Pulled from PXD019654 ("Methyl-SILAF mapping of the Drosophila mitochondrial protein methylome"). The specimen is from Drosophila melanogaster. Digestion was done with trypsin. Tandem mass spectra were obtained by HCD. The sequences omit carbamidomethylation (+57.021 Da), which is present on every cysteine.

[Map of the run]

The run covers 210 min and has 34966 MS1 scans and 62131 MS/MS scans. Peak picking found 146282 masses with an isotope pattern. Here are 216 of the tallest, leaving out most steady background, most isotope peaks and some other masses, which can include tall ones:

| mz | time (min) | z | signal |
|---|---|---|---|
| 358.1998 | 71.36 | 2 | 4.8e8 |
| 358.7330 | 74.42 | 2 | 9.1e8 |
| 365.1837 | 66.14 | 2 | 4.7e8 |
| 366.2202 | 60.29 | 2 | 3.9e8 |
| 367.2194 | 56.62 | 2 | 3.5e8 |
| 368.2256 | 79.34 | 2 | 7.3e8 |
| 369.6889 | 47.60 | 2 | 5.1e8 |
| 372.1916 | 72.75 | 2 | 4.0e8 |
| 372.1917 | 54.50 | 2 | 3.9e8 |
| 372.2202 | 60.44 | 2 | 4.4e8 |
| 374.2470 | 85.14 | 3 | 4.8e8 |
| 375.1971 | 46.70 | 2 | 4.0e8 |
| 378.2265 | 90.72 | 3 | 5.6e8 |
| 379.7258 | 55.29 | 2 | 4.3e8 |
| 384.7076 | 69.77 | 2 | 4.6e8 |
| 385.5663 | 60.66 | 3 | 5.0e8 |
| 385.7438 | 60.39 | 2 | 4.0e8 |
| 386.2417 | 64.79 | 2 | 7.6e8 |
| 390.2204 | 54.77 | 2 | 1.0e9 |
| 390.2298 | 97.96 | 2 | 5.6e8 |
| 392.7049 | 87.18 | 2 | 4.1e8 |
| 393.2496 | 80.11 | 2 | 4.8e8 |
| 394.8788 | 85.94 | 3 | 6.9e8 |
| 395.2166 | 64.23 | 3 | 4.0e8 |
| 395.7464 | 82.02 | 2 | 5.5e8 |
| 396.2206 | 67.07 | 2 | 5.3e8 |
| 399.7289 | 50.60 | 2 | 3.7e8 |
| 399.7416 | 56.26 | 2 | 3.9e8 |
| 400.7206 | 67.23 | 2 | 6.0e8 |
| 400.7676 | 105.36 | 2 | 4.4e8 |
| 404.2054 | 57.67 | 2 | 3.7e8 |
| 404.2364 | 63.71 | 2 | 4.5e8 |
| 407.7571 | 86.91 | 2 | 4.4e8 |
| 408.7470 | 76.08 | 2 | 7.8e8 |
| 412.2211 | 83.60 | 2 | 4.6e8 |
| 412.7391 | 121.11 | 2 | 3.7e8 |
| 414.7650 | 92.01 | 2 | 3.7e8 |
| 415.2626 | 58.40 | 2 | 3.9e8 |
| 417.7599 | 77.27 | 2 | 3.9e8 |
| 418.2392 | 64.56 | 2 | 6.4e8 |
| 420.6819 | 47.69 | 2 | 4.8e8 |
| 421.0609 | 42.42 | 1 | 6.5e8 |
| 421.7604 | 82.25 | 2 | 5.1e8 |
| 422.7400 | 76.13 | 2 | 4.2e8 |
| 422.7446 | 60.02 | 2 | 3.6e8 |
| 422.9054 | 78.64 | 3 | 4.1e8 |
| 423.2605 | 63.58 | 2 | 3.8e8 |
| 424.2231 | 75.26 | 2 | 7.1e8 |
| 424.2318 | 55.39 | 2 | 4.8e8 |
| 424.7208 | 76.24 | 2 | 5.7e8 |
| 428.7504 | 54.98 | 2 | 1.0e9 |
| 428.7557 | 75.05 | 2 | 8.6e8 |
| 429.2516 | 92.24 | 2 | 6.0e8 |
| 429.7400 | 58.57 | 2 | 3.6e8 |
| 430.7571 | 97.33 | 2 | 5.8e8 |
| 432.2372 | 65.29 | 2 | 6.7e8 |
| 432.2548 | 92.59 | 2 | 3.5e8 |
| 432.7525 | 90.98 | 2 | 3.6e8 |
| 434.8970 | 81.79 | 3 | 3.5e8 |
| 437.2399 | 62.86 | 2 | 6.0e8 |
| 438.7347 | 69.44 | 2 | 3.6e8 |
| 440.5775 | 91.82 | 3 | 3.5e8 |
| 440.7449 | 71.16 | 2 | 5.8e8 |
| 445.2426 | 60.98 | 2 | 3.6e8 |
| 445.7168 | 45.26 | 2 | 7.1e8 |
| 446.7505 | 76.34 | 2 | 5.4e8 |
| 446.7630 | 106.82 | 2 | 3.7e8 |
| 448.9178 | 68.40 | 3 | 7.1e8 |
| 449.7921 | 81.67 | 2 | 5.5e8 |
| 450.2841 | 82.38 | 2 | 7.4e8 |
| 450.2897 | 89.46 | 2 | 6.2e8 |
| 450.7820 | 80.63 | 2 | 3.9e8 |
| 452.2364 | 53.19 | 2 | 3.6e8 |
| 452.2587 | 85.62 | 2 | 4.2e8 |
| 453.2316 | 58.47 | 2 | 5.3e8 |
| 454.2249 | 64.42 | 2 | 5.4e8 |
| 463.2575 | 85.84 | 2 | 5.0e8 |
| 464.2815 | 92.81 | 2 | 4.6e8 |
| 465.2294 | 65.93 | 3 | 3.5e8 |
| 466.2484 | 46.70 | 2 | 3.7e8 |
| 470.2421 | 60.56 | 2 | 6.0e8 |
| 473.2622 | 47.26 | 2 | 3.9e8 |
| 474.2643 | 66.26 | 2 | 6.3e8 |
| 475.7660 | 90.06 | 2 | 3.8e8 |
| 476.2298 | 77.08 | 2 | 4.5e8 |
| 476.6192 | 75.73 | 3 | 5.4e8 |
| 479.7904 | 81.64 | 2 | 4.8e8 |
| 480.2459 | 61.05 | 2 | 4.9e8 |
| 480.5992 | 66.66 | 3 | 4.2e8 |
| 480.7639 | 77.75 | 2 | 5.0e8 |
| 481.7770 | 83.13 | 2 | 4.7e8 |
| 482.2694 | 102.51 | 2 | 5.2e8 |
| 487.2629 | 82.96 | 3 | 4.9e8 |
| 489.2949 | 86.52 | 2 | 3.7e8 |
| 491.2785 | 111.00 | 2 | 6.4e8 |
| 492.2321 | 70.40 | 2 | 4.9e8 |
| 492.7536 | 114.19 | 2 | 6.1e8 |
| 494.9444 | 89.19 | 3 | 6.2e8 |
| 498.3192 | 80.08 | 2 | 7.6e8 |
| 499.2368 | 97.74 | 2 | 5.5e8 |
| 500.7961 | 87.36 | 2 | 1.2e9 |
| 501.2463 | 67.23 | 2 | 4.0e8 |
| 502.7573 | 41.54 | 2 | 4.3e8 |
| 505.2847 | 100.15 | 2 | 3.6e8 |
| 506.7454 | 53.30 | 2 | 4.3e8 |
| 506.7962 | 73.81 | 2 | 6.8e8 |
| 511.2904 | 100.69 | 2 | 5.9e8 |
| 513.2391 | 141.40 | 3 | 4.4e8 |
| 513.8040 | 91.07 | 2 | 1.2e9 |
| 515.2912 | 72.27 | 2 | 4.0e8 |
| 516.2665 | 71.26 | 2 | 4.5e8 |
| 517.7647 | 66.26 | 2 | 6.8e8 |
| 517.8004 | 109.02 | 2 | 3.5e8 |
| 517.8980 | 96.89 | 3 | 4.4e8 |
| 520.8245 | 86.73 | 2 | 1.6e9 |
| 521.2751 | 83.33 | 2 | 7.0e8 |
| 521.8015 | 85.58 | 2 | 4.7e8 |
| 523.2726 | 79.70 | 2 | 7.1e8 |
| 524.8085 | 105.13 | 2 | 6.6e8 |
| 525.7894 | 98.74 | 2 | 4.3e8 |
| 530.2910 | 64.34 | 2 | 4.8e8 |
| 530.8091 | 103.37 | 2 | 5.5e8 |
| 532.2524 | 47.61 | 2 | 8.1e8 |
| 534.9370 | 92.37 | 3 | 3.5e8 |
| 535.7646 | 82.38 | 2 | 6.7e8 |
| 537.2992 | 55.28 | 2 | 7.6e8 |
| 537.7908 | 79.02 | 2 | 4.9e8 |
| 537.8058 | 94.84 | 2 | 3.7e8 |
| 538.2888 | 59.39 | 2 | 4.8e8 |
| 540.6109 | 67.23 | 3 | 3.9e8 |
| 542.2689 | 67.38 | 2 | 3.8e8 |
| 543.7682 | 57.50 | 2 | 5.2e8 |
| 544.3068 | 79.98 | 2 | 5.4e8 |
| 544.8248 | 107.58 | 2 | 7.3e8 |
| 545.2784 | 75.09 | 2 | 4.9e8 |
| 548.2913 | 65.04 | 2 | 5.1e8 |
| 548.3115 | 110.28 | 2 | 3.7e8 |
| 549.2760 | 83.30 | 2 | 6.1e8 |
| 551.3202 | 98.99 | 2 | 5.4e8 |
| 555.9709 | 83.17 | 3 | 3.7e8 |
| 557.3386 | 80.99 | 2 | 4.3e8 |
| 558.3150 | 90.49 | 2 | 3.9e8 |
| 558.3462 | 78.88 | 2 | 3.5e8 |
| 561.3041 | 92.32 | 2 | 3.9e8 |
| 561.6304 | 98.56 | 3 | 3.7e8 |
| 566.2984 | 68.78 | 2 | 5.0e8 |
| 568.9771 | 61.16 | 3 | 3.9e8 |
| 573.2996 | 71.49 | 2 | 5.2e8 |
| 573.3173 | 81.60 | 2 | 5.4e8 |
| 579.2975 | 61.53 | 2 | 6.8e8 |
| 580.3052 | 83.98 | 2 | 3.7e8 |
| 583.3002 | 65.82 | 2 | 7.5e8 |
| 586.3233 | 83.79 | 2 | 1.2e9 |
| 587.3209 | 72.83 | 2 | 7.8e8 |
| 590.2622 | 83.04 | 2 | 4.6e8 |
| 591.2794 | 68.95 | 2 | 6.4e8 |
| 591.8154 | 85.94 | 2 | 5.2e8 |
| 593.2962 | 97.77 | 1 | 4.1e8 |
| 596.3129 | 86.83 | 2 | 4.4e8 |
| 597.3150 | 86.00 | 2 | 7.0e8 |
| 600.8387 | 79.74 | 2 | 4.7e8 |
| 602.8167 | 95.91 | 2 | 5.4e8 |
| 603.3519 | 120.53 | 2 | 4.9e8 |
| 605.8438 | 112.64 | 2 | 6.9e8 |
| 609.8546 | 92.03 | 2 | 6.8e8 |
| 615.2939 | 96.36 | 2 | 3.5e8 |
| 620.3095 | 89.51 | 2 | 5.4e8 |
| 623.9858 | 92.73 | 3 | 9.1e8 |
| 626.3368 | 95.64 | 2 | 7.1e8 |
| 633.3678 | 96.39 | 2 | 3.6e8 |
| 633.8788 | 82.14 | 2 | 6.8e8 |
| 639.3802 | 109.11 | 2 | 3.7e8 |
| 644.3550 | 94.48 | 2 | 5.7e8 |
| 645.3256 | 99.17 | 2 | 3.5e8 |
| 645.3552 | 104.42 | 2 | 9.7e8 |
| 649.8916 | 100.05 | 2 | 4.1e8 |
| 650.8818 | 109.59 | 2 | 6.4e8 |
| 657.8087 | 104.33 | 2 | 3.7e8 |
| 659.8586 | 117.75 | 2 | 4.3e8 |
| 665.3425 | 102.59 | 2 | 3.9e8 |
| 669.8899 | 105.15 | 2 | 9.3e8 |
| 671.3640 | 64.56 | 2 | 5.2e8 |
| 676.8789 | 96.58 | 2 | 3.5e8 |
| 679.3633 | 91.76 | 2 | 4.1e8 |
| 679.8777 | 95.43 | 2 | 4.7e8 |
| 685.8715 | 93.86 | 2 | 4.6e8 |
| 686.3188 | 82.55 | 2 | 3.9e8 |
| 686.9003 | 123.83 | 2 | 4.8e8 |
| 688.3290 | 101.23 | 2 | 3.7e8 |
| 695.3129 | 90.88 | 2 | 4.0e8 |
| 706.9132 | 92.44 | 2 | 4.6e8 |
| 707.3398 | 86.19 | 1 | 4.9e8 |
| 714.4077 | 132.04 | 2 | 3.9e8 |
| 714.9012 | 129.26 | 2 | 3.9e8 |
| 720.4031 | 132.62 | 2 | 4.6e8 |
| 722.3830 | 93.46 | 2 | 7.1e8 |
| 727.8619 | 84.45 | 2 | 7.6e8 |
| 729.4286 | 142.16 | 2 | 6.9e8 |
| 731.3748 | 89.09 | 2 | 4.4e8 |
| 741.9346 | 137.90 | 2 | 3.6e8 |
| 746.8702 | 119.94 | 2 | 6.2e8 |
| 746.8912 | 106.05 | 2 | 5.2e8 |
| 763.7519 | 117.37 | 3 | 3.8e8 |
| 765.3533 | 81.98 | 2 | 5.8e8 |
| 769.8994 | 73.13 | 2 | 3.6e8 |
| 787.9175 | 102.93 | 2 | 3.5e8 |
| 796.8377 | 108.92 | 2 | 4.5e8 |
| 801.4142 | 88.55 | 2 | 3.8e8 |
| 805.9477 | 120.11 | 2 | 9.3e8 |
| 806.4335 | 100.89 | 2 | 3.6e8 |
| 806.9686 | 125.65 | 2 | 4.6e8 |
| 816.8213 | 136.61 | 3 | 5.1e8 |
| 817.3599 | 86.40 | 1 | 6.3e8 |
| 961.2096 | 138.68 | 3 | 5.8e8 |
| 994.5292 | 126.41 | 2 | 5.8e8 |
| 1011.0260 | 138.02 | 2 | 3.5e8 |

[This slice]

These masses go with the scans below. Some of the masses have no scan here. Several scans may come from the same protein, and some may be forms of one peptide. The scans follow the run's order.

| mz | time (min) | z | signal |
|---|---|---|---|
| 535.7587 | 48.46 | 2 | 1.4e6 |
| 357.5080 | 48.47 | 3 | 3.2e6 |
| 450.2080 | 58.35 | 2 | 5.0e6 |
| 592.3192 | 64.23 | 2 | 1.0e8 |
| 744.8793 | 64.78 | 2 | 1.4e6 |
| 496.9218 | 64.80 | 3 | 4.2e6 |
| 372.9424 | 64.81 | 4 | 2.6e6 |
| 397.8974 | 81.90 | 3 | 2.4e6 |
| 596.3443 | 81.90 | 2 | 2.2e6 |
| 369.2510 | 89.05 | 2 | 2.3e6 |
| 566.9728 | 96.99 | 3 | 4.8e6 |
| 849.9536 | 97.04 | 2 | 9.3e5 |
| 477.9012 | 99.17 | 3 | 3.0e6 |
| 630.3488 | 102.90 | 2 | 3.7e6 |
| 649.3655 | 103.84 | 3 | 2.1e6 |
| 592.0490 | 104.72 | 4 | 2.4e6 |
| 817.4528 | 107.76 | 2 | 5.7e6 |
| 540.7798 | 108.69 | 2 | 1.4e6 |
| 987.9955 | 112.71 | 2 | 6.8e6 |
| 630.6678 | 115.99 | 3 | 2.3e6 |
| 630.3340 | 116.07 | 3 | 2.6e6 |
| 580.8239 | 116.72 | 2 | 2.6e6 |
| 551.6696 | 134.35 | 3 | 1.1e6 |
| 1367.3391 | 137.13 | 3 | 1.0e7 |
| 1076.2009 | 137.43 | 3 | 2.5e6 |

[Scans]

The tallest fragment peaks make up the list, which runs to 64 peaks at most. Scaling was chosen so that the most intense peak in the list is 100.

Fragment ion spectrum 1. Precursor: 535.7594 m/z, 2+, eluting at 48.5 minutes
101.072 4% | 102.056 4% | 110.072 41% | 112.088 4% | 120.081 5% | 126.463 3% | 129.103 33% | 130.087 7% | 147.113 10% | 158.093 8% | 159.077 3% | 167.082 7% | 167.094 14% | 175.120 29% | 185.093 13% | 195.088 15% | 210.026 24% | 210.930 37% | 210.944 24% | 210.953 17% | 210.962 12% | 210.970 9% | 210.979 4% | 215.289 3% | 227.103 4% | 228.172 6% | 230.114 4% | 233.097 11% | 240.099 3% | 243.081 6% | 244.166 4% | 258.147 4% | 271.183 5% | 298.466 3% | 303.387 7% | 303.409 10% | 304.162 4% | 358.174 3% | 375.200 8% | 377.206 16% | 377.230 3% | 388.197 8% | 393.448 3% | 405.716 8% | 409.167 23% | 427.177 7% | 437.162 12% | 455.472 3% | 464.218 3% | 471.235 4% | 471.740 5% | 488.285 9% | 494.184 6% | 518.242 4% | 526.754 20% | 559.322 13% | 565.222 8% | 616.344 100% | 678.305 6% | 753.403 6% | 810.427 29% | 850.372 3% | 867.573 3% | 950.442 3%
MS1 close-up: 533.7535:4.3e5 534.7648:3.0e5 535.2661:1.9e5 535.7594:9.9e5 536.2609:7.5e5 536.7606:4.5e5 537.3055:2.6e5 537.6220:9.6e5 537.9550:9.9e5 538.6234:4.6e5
Assignment: EMGHGALAER (almost certain)
From: polyribonucleotide nucleotidyltransferase (PNPase, Q9V9X7)
Ion assignments:
102.06 a(1)+
110.07 H immonium
112.09 R-NH3 immonium
158.09 y(1)-NH3+
167.09 int(GH-CO)
175.12 y(1)+
195.09 int(GH)
233.10 a(2)+
243.08 b(2)-H2O+
304.16 y(2)+
358.17 y(3)-NH3+
375.20 y(3)+
377.21 y(7)++
405.72 y(8)++
437.16 b(4)-H2O+
471.24 y(9)++
471.74 y(9)++ M+1
488.29 y(4)+
494.18 b(5)-H2O+
526.75 parent-H2O++
559.32 y(5)+
565.22 b(6)-H2O+
616.34 y(6)+
678.31 b(7)-H2O+
753.40 y(7)+
810.43 y(8)+

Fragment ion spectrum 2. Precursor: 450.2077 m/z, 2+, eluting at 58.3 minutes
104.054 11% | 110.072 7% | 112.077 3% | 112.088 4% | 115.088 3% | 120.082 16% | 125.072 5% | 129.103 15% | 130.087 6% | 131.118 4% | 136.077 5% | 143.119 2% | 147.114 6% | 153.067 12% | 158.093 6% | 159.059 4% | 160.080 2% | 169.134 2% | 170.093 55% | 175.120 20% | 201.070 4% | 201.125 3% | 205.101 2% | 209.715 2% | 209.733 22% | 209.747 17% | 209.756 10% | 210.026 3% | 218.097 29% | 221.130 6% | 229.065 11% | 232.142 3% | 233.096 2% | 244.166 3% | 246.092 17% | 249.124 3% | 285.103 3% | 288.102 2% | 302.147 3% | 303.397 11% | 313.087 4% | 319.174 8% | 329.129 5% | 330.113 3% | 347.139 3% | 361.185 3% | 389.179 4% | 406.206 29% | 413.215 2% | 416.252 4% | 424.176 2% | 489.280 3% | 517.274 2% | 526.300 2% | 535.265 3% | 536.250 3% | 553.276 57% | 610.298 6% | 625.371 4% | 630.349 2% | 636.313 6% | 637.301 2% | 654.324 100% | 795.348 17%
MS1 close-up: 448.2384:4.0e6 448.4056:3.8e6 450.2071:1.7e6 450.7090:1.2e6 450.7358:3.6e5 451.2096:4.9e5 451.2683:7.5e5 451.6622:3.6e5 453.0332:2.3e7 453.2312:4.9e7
Assignment: NMTFSSGR (almost certain)
From: polyribonucleotide nucleotidyltransferase (PNPase, Q9V9X7)
Ion assignments:
104.05 M immonium
112.09 R-NH3 immonium
120.08 F immonium
158.09 y(1)-NH3+
175.12 y(1)+
205.10 int(MT-CO)
218.10 a(2)+
221.13 int(TF-CO)
229.07 b(2)-NH3+
232.14 y(2)+
233.10 int(MT)
246.09 b(2)+
249.12 int(TF)
302.15 y(3)-NH3+
319.17 y(3)+
329.13 b(3)-H2O+
330.11 b(3)-NH3+
347.14 b(3)+
389.18 y(4)-NH3+
406.21 y(4)+
535.27 y(5)-H2O+
536.25 y(5)-NH3+
553.28 y(5)+
636.31 y(6)-H2O+
637.30 y(6)-NH3+
654.32 y(6)+

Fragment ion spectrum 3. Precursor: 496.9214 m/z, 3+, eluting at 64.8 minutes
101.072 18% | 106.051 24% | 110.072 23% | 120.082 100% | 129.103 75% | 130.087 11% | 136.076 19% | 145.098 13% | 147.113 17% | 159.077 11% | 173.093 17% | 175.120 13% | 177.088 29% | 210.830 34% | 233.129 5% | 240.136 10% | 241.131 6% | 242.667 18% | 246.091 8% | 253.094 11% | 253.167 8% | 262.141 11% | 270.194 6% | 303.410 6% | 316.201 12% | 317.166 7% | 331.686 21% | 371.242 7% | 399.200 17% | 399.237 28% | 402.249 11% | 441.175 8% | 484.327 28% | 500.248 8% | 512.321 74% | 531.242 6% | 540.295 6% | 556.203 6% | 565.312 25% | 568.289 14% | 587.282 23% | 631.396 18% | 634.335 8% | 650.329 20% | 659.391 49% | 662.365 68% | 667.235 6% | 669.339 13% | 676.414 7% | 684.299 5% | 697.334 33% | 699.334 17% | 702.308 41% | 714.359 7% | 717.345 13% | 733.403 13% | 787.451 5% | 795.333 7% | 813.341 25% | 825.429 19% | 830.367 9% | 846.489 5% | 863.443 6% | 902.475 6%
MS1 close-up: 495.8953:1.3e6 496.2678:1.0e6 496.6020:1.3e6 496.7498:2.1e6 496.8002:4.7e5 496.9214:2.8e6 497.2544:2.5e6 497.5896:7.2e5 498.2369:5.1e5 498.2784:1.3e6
Assignment: LREIFQDSTHDK (almost certain)
From: polyribonucleotide nucleotidyltransferase (PNPase, Q9V9X7)
Ion assignments:
101.07 Q immonium
110.07 H immonium
120.08 F immonium
129.10 y(1)-H2O+
130.09 y(1)-NH3+
147.11 y(1)+
253.17 b(2)-NH3+
262.14 y(2)+
270.19 b(2)+
371.24 a(3)+
399.20 y(3)+
399.24 b(3)+
441.18 int(DSTH)
484.33 a(4)+
500.25 y(4)+
512.32 b(4)+
587.28 y(5)+
631.40 a(5)+
659.39 b(5)+
684.30 y(6)-H2O+
702.31 y(6)+
787.45 b(6)+
813.34 y(7)-NH3+
830.37 y(7)+
902.48 b(7)+
Looks chimeric with: TRFYEKPYQVR, 3+, precursor 496.27. Ions: y(1)+ 175.12, y(3)+ 402.25, y(4)+ 565.31, b(4)+ 568.29, y(5)+ 662.37, b(5)+ 697.33, b(6)+ 825.43

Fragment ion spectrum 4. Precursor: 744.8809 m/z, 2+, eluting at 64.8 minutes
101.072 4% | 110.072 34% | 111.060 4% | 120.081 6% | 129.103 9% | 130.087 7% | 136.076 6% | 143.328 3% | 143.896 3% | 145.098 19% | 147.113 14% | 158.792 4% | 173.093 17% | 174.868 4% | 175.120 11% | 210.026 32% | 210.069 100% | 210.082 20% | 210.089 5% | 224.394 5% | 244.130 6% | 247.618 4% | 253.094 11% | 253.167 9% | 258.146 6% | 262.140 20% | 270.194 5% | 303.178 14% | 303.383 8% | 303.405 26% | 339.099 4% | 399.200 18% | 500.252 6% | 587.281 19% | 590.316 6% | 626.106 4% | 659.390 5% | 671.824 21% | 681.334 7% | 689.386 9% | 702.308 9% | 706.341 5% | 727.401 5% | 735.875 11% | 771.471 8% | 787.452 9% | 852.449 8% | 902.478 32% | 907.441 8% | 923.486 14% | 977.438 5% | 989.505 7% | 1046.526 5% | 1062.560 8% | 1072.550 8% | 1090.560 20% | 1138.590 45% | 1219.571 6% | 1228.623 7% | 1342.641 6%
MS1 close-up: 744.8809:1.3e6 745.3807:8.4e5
The same neutral mass as scan 3, at another charge and at about the same time. Recurring here: that scan's b(6)+, b(7)+, y(1)+, y(2)+, y(3)+, y(4)+, y(5)+ and y(6)+.
Assignment: LREIFQDSTHDK (almost certain)
From: polyribonucleotide nucleotidyltransferase (PNPase, Q9V9X7)
Ion assignments:
101.07 Q immonium
110.07 H immonium
120.08 F immonium
129.10 y(1)-H2O+
130.09 y(1)-NH3+
147.11 y(1)+
244.13 y(2)-H2O+
253.17 b(2)-NH3+
262.14 y(2)+
270.19 b(2)+
399.20 y(3)+
500.25 y(4)+
587.28 y(5)+
659.39 b(5)+
671.82 b(11)++
702.31 y(6)+
735.88 parent-H2O++
787.45 b(6)+
902.48 b(7)+
977.44 y(8)+
989.51 b(8)+
1062.56 a(9)+
1072.55 b(9)-H2O+
1090.56 b(9)+
1219.57 y(10)+
1342.64 b(11)+

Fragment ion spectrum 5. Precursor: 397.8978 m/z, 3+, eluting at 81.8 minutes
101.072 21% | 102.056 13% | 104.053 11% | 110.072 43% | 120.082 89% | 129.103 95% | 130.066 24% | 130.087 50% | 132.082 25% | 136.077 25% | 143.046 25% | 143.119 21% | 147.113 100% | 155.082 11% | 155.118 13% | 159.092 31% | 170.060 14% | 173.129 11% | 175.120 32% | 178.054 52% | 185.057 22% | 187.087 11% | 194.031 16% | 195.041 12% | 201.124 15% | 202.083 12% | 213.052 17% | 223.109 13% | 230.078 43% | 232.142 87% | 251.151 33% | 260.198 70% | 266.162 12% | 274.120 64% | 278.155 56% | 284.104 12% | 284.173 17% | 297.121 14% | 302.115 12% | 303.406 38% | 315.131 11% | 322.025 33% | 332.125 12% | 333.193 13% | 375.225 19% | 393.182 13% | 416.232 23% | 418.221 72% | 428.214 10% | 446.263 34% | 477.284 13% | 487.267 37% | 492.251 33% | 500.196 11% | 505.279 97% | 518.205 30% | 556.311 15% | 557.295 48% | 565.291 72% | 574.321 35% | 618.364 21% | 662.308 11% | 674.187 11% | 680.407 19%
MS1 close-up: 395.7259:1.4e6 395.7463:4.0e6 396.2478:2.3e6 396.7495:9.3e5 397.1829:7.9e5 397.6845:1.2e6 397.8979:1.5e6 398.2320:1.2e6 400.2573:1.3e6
Assignment: KGFTAIQADLK (almost certain)
From: polyribonucleotide nucleotidyltransferase (PNPase, Q9V9X7)
Ion assignments:
101.07 Q immonium
120.08 F immonium
129.10 y(1)-H2O+
130.09 y(1)-NH3+
147.11 y(1)+
260.20 y(2)+
315.13 int(QAD)
333.19 b(3)+
375.23 y(3)+
416.23 b(4)-H2O+
428.21 int(IQAD)
446.26 y(4)+
477.28 a(5)+
487.27 b(5)-H2O+
505.28 b(5)+
556.31 y(5)-H2O+
557.30 y(5)-NH3+
574.32 y(5)+
618.36 b(6)+

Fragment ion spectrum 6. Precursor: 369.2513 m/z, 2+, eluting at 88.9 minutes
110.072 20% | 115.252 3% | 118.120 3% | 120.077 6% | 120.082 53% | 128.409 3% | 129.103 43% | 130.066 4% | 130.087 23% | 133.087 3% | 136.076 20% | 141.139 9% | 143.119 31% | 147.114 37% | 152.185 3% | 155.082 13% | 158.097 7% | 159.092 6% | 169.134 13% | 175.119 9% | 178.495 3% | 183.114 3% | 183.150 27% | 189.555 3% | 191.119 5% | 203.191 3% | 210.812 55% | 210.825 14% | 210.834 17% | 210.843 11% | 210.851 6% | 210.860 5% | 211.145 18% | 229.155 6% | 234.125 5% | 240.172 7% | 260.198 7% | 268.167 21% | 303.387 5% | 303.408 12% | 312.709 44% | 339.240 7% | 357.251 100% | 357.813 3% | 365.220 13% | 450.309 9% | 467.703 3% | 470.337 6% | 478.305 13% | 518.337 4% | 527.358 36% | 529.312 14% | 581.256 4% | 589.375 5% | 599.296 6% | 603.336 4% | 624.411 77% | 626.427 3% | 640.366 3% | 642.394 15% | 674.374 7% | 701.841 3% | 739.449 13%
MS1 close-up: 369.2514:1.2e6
Assignment: IPGIPLK (almost certain)
From: polyribonucleotide nucleotidyltransferase (PNPase, Q9V9X7)
Ion assignments:
129.10 y(1)-H2O+
130.09 y(1)-NH3+
147.11 y(1)+
155.08 int(PG)
183.15 a(2)+
211.15 b(2)+
240.17 a(3)+
260.20 y(2)+
268.17 b(3)+
312.71 y(6)++
339.24 y(3)-H2O+
357.25 y(3)+
365.22 int(PGIP)
450.31 a(5)+
470.34 y(4)+
478.31 b(5)+
527.36 y(5)+
624.41 y(6)+

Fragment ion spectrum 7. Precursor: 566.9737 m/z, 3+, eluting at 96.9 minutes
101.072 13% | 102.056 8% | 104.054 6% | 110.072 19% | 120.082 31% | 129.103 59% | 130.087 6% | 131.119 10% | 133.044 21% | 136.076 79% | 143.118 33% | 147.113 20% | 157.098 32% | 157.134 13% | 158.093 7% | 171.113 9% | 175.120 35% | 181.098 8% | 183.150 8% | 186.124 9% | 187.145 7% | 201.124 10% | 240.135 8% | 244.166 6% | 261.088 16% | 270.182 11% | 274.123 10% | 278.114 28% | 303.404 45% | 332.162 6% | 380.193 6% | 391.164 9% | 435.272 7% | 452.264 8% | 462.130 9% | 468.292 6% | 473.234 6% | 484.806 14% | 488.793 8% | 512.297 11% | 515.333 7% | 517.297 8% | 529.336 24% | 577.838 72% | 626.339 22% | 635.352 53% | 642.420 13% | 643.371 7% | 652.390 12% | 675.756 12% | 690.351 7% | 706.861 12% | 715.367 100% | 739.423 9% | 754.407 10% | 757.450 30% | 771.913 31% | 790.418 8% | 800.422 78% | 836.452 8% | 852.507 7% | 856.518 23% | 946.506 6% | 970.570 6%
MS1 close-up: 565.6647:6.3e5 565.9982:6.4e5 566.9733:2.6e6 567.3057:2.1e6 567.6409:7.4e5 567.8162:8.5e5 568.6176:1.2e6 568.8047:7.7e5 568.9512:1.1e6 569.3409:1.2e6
Assignment: VGLCDGEVLINPTRR (almost certain)
From: polyribonucleotide nucleotidyltransferase (PNPase, Q9V9X7)
Ion assignments:
102.06 E immonium
129.10 a(2)+
133.04 C(cam) immonium
143.12 int(GL-CO)
157.10 b(2)+
158.09 y(1)-NH3+
171.11 int(GL)
175.12 y(1)+
270.18 b(3)+
274.12 int(LC)
435.27 y(7)++
462.13 int(CDGE)
484.81 y(8)++
512.30 y(4)-NH3+
577.84 y(10)++
626.34 y(5)-NH3+
635.35 y(11)++
643.37 y(5)+
706.86 y(12)-NH3++
715.37 y(12)++
739.42 y(6)-NH3+
771.91 y(13)++
800.42 y(14)++
852.51 y(7)-NH3+

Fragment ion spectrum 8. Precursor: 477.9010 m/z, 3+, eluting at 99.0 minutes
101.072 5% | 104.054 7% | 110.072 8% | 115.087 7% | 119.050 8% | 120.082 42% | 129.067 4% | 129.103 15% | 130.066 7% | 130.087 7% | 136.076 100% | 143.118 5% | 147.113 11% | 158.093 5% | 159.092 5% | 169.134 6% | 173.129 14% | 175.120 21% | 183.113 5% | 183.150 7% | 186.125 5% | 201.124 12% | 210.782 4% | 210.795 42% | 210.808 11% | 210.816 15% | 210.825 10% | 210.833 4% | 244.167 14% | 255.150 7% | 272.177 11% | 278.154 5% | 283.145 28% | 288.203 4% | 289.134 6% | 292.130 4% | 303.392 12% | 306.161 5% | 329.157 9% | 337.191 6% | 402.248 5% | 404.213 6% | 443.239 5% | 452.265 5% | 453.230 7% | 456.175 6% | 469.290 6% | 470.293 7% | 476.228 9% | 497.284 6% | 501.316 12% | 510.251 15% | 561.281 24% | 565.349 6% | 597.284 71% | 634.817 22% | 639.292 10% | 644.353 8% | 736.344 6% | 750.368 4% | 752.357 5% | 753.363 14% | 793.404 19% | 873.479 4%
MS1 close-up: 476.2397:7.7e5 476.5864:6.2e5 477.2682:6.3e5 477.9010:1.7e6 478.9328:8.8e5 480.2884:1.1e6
Assignment: YFGRDPVSGFMR (almost certain)
From: polyribonucleotide nucleotidyltransferase (PNPase, Q9V9X7)
Ion assignments:
104.05 M immonium
120.08 F immonium
136.08 Y immonium
158.09 y(1)-NH3+
175.12 y(1)+
283.15 a(2)+
289.13 y(2)-NH3+
292.13 int(SGF)
306.16 y(2)+
329.16 int(GRD)
453.23 y(3)+
476.23 int(FGRD)
510.25 y(4)+
561.28 y(10)++
597.28 y(5)+
634.82 y(11)++
639.29 b(5)+
736.34 b(6)+
793.40 y(7)+

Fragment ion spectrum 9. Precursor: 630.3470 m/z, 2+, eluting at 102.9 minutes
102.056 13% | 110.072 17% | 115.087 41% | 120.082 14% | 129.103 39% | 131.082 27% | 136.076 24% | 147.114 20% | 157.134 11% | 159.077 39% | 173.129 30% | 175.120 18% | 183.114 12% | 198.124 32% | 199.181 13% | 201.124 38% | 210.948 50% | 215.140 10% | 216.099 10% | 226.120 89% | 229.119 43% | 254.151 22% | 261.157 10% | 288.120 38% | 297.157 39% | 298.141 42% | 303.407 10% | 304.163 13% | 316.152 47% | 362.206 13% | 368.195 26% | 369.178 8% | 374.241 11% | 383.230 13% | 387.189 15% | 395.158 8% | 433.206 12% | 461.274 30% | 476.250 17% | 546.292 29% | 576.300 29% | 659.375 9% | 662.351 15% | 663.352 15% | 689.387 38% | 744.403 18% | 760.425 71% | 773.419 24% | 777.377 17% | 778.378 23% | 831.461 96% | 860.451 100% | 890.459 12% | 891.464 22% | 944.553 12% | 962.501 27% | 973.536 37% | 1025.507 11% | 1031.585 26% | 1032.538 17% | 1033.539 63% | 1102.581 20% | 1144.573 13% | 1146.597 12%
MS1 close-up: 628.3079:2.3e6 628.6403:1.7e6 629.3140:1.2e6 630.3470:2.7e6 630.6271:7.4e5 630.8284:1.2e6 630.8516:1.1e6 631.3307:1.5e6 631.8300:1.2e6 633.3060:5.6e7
Assignment: LDSLAALDSGGLK (almost certain)
From: polyribonucleotide nucleotidyltransferase (PNPase, Q9V9X7)
Ion assignments:
129.10 y(1)-H2O+
147.11 y(1)+
201.12 a(2)+
229.12 b(2)+
298.14 b(3)-H2O+
316.15 b(3)+
374.24 y(4)+
387.19 int(DSLA)
461.27 y(5)+
576.30 y(6)+
689.39 y(7)+
760.43 y(8)+
831.46 y(9)+
944.55 y(10)+
1031.59 y(11)+
1146.60 y(12)+

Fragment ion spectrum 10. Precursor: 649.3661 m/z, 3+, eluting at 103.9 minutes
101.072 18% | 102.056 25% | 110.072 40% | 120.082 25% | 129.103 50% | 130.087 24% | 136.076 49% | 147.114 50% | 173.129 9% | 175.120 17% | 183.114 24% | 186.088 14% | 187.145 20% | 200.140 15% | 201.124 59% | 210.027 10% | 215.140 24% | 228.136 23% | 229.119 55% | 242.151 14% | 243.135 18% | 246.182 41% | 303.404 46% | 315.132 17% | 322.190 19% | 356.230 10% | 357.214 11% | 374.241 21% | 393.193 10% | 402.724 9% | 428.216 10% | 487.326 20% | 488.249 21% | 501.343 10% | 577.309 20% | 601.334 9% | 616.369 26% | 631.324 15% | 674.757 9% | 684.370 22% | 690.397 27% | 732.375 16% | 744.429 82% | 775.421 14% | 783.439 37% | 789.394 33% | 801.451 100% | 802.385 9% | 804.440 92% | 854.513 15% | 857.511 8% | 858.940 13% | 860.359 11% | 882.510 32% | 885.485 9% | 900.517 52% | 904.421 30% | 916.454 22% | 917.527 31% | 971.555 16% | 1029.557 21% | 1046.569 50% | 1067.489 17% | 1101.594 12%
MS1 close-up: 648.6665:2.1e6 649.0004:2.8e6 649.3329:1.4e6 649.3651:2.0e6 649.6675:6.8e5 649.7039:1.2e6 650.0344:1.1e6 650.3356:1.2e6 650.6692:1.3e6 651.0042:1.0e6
Assignment: IAHPSALNLEVGQEIQVK (almost certain)
From: polyribonucleotide nucleotidyltransferase (PNPase, Q9V9X7)
Ion assignments:
101.07 Q immonium
102.06 E immonium
110.07 H immonium
129.10 y(1)-H2O+
130.09 y(1)-NH3+
147.11 y(1)+
186.09 int(GQ)
200.14 int(LN-CO)
201.12 int(EV-CO)
215.14 int(LE-CO)
228.14 int(LN)
229.12 int(EV)
242.15 int(IQ)
243.14 int(LE)
246.18 y(2)+
315.13 int(GQE)
322.19 b(3)+
356.23 y(3)-H2O+
357.21 y(3)-NH3+
374.24 y(3)+
402.72 b(8)++
428.22 int(GQEI)
487.33 y(4)+
577.31 b(6)+
616.37 y(5)+
690.40 b(7)+
744.43 y(6)+
783.44 y(7)-H2O+
801.45 y(7)+
804.44 b(8)+
882.51 y(8)-H2O+
900.52 y(8)+
917.53 b(9)+
1029.56 y(9)+
1046.57 b(10)+
Looks chimeric with: LLRDGEVVYDGPLESMR, 3+, precursor 650.33. Ions: y(1)+ 175.12, y(3)+ 393.19, b(6)+ 684.37, y(6)+ 732.38, y(7)+ 789.39, y(8)+ 904.42, y(9)+ 1067.49

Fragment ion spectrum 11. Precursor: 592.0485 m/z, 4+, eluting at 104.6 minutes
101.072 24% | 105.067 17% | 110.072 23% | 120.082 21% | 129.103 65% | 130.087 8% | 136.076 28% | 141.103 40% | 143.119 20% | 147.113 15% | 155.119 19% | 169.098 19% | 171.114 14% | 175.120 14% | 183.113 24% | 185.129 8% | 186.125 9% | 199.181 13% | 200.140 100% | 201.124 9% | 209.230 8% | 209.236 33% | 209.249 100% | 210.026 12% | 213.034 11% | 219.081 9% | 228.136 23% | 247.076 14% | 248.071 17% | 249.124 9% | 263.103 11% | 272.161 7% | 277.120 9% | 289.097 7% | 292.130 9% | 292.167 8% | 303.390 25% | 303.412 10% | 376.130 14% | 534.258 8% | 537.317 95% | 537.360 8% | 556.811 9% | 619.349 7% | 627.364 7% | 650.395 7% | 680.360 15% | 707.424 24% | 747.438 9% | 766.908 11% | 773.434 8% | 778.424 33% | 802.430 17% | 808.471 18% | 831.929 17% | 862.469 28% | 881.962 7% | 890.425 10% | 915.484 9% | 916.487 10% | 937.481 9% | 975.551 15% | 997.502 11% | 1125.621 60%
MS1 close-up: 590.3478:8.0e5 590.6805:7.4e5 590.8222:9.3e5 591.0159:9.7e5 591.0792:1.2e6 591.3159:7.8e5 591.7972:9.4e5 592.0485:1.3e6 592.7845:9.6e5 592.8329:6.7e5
Assignment: NISCQVDMYKPLHGSALFQR picked at isotope +1 (highly likely)
From: polyribonucleotide nucleotidyltransferase (PNPase, Q9V9X7)
Ion assignments:
101.07 Q immonium
110.07 H immonium
120.08 F immonium
136.08 Y immonium
175.12 y(1)+
200.14 a(2)+
228.14 b(2)+
272.16 int(SAL)
376.13 int(SCQ)
627.36 y(11)++
778.42 y(7)+
831.93 y(14)++
915.48 y(8)+
916.49 y(8)+ M+1
1125.62 y(10)+

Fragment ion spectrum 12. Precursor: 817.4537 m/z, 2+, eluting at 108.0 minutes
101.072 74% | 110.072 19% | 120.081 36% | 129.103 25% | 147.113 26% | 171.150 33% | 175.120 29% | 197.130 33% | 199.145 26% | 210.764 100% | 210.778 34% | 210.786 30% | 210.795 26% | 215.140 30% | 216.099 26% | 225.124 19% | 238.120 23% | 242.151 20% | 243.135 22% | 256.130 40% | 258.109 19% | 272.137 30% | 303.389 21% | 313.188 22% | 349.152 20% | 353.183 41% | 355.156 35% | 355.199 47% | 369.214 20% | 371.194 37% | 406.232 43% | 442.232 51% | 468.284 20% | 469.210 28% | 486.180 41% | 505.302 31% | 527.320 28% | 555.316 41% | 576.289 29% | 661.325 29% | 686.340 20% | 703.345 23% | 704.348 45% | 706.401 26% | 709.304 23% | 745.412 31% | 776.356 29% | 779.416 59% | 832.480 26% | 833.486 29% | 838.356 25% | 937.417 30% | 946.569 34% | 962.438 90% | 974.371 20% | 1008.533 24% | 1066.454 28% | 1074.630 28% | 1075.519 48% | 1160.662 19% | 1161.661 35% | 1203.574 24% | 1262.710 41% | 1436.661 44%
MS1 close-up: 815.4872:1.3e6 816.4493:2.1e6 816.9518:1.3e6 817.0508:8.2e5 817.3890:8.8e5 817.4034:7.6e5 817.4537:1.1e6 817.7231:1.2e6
Assignment: ELQTSQLDLVVSATK picked at isotope +2 (highly likely)
From: polyribonucleotide nucleotidyltransferase (PNPase, Q9V9X7)
Ion assignments:
101.07 Q immonium
129.10 y(1)-H2O+
147.11 y(1)+
215.14 a(2)+
225.12 b(2)-H2O+
243.14 b(2)+
353.18 b(3)-H2O+
371.19 b(3)+
406.23 y(4)+
505.30 y(5)+
832.48 y(8)+
833.49 y(8)+ M+1
1160.66 y(11)+
1161.66 y(11)+ M+1

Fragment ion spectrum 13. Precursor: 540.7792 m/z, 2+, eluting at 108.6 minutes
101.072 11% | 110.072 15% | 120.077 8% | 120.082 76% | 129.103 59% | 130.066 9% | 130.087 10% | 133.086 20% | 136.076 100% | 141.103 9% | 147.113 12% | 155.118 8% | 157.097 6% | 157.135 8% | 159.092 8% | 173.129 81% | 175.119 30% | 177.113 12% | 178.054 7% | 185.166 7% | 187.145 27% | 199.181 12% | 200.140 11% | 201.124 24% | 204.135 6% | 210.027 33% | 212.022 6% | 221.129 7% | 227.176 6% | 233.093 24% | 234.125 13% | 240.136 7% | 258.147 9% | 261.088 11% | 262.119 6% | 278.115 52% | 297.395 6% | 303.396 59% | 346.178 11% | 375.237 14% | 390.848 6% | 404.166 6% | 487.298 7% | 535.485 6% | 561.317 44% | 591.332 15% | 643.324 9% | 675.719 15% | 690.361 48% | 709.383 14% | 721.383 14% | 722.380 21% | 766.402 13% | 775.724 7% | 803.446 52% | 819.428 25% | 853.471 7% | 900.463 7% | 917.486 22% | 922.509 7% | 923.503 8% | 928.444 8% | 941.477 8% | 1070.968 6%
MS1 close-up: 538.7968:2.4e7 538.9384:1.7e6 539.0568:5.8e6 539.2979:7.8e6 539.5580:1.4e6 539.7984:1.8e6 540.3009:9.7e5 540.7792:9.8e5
Assignment: YNIEWLSR (almost certain)
From: Aminopeptidase (A9UNG9)
Ion assignments:
136.08 Y immonium
159.09 W immonium
175.12 y(1)+
261.09 b(2)-NH3+
278.12 b(2)+
375.24 y(3)+
561.32 y(4)+
690.36 y(5)+
803.45 y(6)+
900.46 y(7)-NH3+
917.49 y(7)+

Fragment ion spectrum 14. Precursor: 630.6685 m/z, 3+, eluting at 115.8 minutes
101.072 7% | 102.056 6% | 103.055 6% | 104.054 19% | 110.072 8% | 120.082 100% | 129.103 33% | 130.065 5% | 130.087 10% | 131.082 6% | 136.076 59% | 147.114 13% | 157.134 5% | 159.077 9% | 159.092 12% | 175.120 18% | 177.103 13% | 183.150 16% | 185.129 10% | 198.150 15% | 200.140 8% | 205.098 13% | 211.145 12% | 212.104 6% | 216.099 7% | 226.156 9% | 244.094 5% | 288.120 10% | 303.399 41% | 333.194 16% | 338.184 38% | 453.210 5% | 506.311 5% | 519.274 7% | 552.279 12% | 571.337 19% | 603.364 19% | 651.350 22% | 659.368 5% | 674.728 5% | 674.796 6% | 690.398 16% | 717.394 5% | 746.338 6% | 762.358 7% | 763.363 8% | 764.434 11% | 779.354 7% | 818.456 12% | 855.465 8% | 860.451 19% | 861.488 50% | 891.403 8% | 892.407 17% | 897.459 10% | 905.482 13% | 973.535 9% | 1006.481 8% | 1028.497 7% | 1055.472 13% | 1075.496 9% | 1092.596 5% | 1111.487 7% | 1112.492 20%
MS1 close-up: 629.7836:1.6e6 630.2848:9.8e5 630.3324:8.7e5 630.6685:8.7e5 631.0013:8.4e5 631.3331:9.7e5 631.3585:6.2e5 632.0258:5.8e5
Assignment: AKPNPGQGFMPLVVDYR picked at isotope +1 (almost certain)
From: polyribonucleotide nucleotidyltransferase (PNPase, Q9V9X7)
Ion assignments:
101.07 Q immonium
104.05 M immonium
120.08 F immonium
136.08 Y immonium
175.12 y(1)+
200.14 b(2)+
338.18 y(2)+
453.21 y(3)+
552.28 y(4)+
651.35 y(5)+
764.43 y(6)+
861.49 y(7)+
897.46 b(9)+
1028.50 b(10)+

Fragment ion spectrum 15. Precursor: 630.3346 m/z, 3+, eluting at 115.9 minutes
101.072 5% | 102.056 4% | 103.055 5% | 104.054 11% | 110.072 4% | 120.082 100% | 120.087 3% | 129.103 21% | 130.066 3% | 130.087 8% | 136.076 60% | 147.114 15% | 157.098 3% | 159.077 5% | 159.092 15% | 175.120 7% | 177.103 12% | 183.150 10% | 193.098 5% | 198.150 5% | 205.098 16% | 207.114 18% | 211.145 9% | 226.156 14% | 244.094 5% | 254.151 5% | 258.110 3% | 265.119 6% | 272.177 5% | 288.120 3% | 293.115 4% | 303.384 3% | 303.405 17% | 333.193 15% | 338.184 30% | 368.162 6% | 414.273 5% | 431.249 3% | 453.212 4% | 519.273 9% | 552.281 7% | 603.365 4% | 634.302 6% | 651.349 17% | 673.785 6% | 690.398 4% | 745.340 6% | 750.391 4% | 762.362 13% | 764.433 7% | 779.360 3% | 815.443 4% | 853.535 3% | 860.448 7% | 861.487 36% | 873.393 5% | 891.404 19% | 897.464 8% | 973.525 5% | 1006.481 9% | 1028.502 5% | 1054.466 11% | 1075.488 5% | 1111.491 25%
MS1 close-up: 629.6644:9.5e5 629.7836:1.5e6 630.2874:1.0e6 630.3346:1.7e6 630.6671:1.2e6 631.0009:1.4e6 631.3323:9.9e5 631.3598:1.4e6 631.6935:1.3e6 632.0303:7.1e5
Assignment: AKPNPGQGFMPLVVDYR (almost certain)
From: polyribonucleotide nucleotidyltransferase (PNPase, Q9V9X7)
Ion assignments:
101.07 Q immonium
104.05 M immonium
120.08 F immonium
136.08 Y immonium
175.12 y(1)+
177.10 int(GF-CO)
183.15 int(PL-CO)
205.10 int(GF)
211.15 int(PL)
226.16 int(KP)
338.18 y(2)+
431.25 y(7)++
453.21 y(3)+
552.28 y(4)+
651.35 y(5)+
750.39 b(8)+
764.43 y(6)+
861.49 y(7)+
897.46 b(9)+
1028.50 b(10)+

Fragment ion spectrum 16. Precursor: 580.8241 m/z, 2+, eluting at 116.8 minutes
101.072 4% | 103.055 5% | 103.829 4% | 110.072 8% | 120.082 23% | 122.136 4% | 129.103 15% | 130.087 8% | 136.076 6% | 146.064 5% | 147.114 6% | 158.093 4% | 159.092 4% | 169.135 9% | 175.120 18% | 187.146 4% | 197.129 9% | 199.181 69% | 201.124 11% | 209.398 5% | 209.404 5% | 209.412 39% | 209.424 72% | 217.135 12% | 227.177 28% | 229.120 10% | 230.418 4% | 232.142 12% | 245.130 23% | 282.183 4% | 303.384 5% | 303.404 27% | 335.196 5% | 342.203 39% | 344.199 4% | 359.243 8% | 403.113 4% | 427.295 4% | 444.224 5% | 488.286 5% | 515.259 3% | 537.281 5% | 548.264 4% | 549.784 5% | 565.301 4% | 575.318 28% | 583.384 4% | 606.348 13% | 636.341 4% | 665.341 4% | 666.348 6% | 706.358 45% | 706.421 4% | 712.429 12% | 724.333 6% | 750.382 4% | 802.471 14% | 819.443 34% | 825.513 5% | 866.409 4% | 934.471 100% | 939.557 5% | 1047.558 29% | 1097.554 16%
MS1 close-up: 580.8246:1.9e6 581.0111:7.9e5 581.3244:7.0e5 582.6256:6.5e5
Assignment: ILDIMSEAIR (almost certain)
From: polyribonucleotide nucleotidyltransferase (PNPase, Q9V9X7)
Ion assignments:
158.09 y(1)-NH3+
175.12 y(1)+
199.18 a(2)+
201.12 int(LD-CO)
227.18 b(2)+
229.12 int(LD)
342.20 b(3)+
359.24 y(3)+
488.29 y(4)+
575.32 y(5)+
706.36 y(6)+
819.44 y(7)+
934.47 y(8)+
1047.56 y(9)+

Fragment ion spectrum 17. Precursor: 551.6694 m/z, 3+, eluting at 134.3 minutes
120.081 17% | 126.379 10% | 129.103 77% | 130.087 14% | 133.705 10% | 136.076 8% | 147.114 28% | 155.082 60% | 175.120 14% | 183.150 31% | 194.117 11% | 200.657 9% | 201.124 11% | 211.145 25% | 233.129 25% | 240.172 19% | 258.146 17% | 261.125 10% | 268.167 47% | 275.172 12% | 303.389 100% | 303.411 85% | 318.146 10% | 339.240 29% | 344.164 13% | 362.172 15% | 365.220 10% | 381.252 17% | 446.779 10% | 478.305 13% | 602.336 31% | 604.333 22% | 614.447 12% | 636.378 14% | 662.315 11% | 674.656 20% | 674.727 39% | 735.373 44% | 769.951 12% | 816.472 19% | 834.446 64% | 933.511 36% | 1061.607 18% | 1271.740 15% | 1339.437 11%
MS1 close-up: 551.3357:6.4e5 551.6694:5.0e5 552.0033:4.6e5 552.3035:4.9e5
Assignment: IPGIPLKVVMESLQK picked at isotope +1 (almost certain)
From: polyribonucleotide nucleotidyltransferase (PNPase, Q9V9X7)
Ion assignments:
129.10 y(1)-H2O+
130.09 y(1)-NH3+
147.11 y(1)+
183.15 a(2)+
211.15 b(2)+
240.17 a(3)+
258.15 y(2)-NH3+
268.17 b(3)+
275.17 y(2)+
339.24 int(PLK)
365.22 int(PGIP)
381.25 b(4)+
478.31 b(5)+
604.33 y(5)+
636.38 y(11)++
735.37 y(6)+
769.95 y(14)++
834.45 y(7)+
933.51 y(8)+
1061.61 y(9)+
1271.74 y(11)+

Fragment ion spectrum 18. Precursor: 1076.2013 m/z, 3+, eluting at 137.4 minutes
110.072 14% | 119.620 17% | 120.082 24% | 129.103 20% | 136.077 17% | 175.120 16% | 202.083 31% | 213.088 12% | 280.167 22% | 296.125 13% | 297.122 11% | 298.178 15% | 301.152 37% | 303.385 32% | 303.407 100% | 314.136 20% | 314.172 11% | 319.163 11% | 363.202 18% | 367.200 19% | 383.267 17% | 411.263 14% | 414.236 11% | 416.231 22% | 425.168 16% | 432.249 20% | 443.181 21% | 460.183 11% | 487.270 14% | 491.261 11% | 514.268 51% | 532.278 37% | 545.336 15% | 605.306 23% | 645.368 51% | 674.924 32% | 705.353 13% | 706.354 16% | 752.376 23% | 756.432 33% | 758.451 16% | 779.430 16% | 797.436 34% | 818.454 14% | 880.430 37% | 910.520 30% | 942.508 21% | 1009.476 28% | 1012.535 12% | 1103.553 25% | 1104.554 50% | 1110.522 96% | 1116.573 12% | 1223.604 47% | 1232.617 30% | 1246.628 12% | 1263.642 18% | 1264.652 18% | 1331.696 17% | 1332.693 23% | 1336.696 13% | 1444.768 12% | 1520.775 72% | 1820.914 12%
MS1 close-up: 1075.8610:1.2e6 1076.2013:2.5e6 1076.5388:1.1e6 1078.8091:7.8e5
Assignment: SNVIDKVWSSFPDTEPSLITEQFNQTSR picked at isotope +1 (almost certain)
From: polyribonucleotide nucleotidyltransferase (PNPase, Q9V9X7)
Ion assignments:
120.08 F immonium
175.12 y(1)+
202.08 b(2)+
280.17 int(PSL-H2O)
296.13 int(PDT-H2O)
298.18 int(PSL)
301.15 b(3)+
314.14 int(PDT)
363.20 y(3)+
411.26 int(PSLI)
414.24 b(4)+
443.18 int(PDTE)
491.26 y(4)+
605.31 y(5)+
752.38 y(6)+
756.43 b(7)+
880.43 y(7)+
942.51 b(8)+
1009.48 y(8)+
1110.52 y(9)+
1116.57 b(10)+
1223.60 y(10)+
1263.64 b(11)+
1264.65 b(11)+ M+1
1336.70 y(11)+
1520.78 y(13)+

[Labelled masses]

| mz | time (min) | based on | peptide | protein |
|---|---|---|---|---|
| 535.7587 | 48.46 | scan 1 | EMGHGALAER | PNPase |
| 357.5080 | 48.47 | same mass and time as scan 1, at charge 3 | EMGHGALAER | PNPase |
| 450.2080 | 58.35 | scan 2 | NMTFSSGR | PNPase |
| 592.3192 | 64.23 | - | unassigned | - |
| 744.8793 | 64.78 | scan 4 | LREIFQDSTHDK | PNPase |
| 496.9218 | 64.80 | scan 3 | LREIFQDSTHDK | PNPase |
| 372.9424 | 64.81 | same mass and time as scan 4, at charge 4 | LREIFQDSTHDK | PNPase |
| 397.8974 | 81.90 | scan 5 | KGFTAIQADLK | PNPase |
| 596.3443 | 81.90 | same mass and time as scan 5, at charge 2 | KGFTAIQADLK | PNPase |
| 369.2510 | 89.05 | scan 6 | IPGIPLK | PNPase |
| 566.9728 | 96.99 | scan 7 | VGLCDGEVLINPTRR | PNPase |
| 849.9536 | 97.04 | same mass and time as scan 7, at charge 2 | VGLCDGEVLINPTRR | PNPase |
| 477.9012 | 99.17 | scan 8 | YFGRDPVSGFMR | PNPase |
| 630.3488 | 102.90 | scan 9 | LDSLAALDSGGLK | PNPase |
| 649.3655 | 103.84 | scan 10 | IAHPSALNLEVGQEIQVK | PNPase |
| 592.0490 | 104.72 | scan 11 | NISCQVDMYKPLHGSALFQR picked at isotope +1 | PNPase |
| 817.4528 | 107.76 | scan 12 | ELQTSQLDLVVSATK picked at isotope +2 | PNPase |
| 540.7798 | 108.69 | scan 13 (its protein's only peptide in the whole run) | YNIEWLSR | Aminopeptidase (A9UNG9) (rests on one peptide) |
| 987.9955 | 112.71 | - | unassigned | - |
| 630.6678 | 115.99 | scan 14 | AKPNPGQGFMPLVVDYR picked at isotope +1 | PNPase |
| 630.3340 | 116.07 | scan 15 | AKPNPGQGFMPLVVDYR | PNPase |
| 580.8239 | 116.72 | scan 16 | ILDIMSEAIR | PNPase |
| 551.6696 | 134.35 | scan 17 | IPGIPLKVVMESLQK picked at isotope +1 | PNPase |
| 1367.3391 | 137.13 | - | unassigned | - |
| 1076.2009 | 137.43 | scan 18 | SNVIDKVWSSFPDTEPSLITEQFNQTSR picked at isotope +1 | PNPase |

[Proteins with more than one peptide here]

- Scans 1, 2, 3, 4, 5, 6, 7, 8, 9, 10, 11, 12, 14, 15, 16, 17 and 18: 15 peptides of polyribonucleotide nucleotidyltransferase (PNPase, Q9V9X7). These scans cover residues 51-58, 84-100, 190-219, 292-303, 315-342, 366-385, 405-417, 445-454, 551-576, 584-593 and 716-745 of its 771 residues.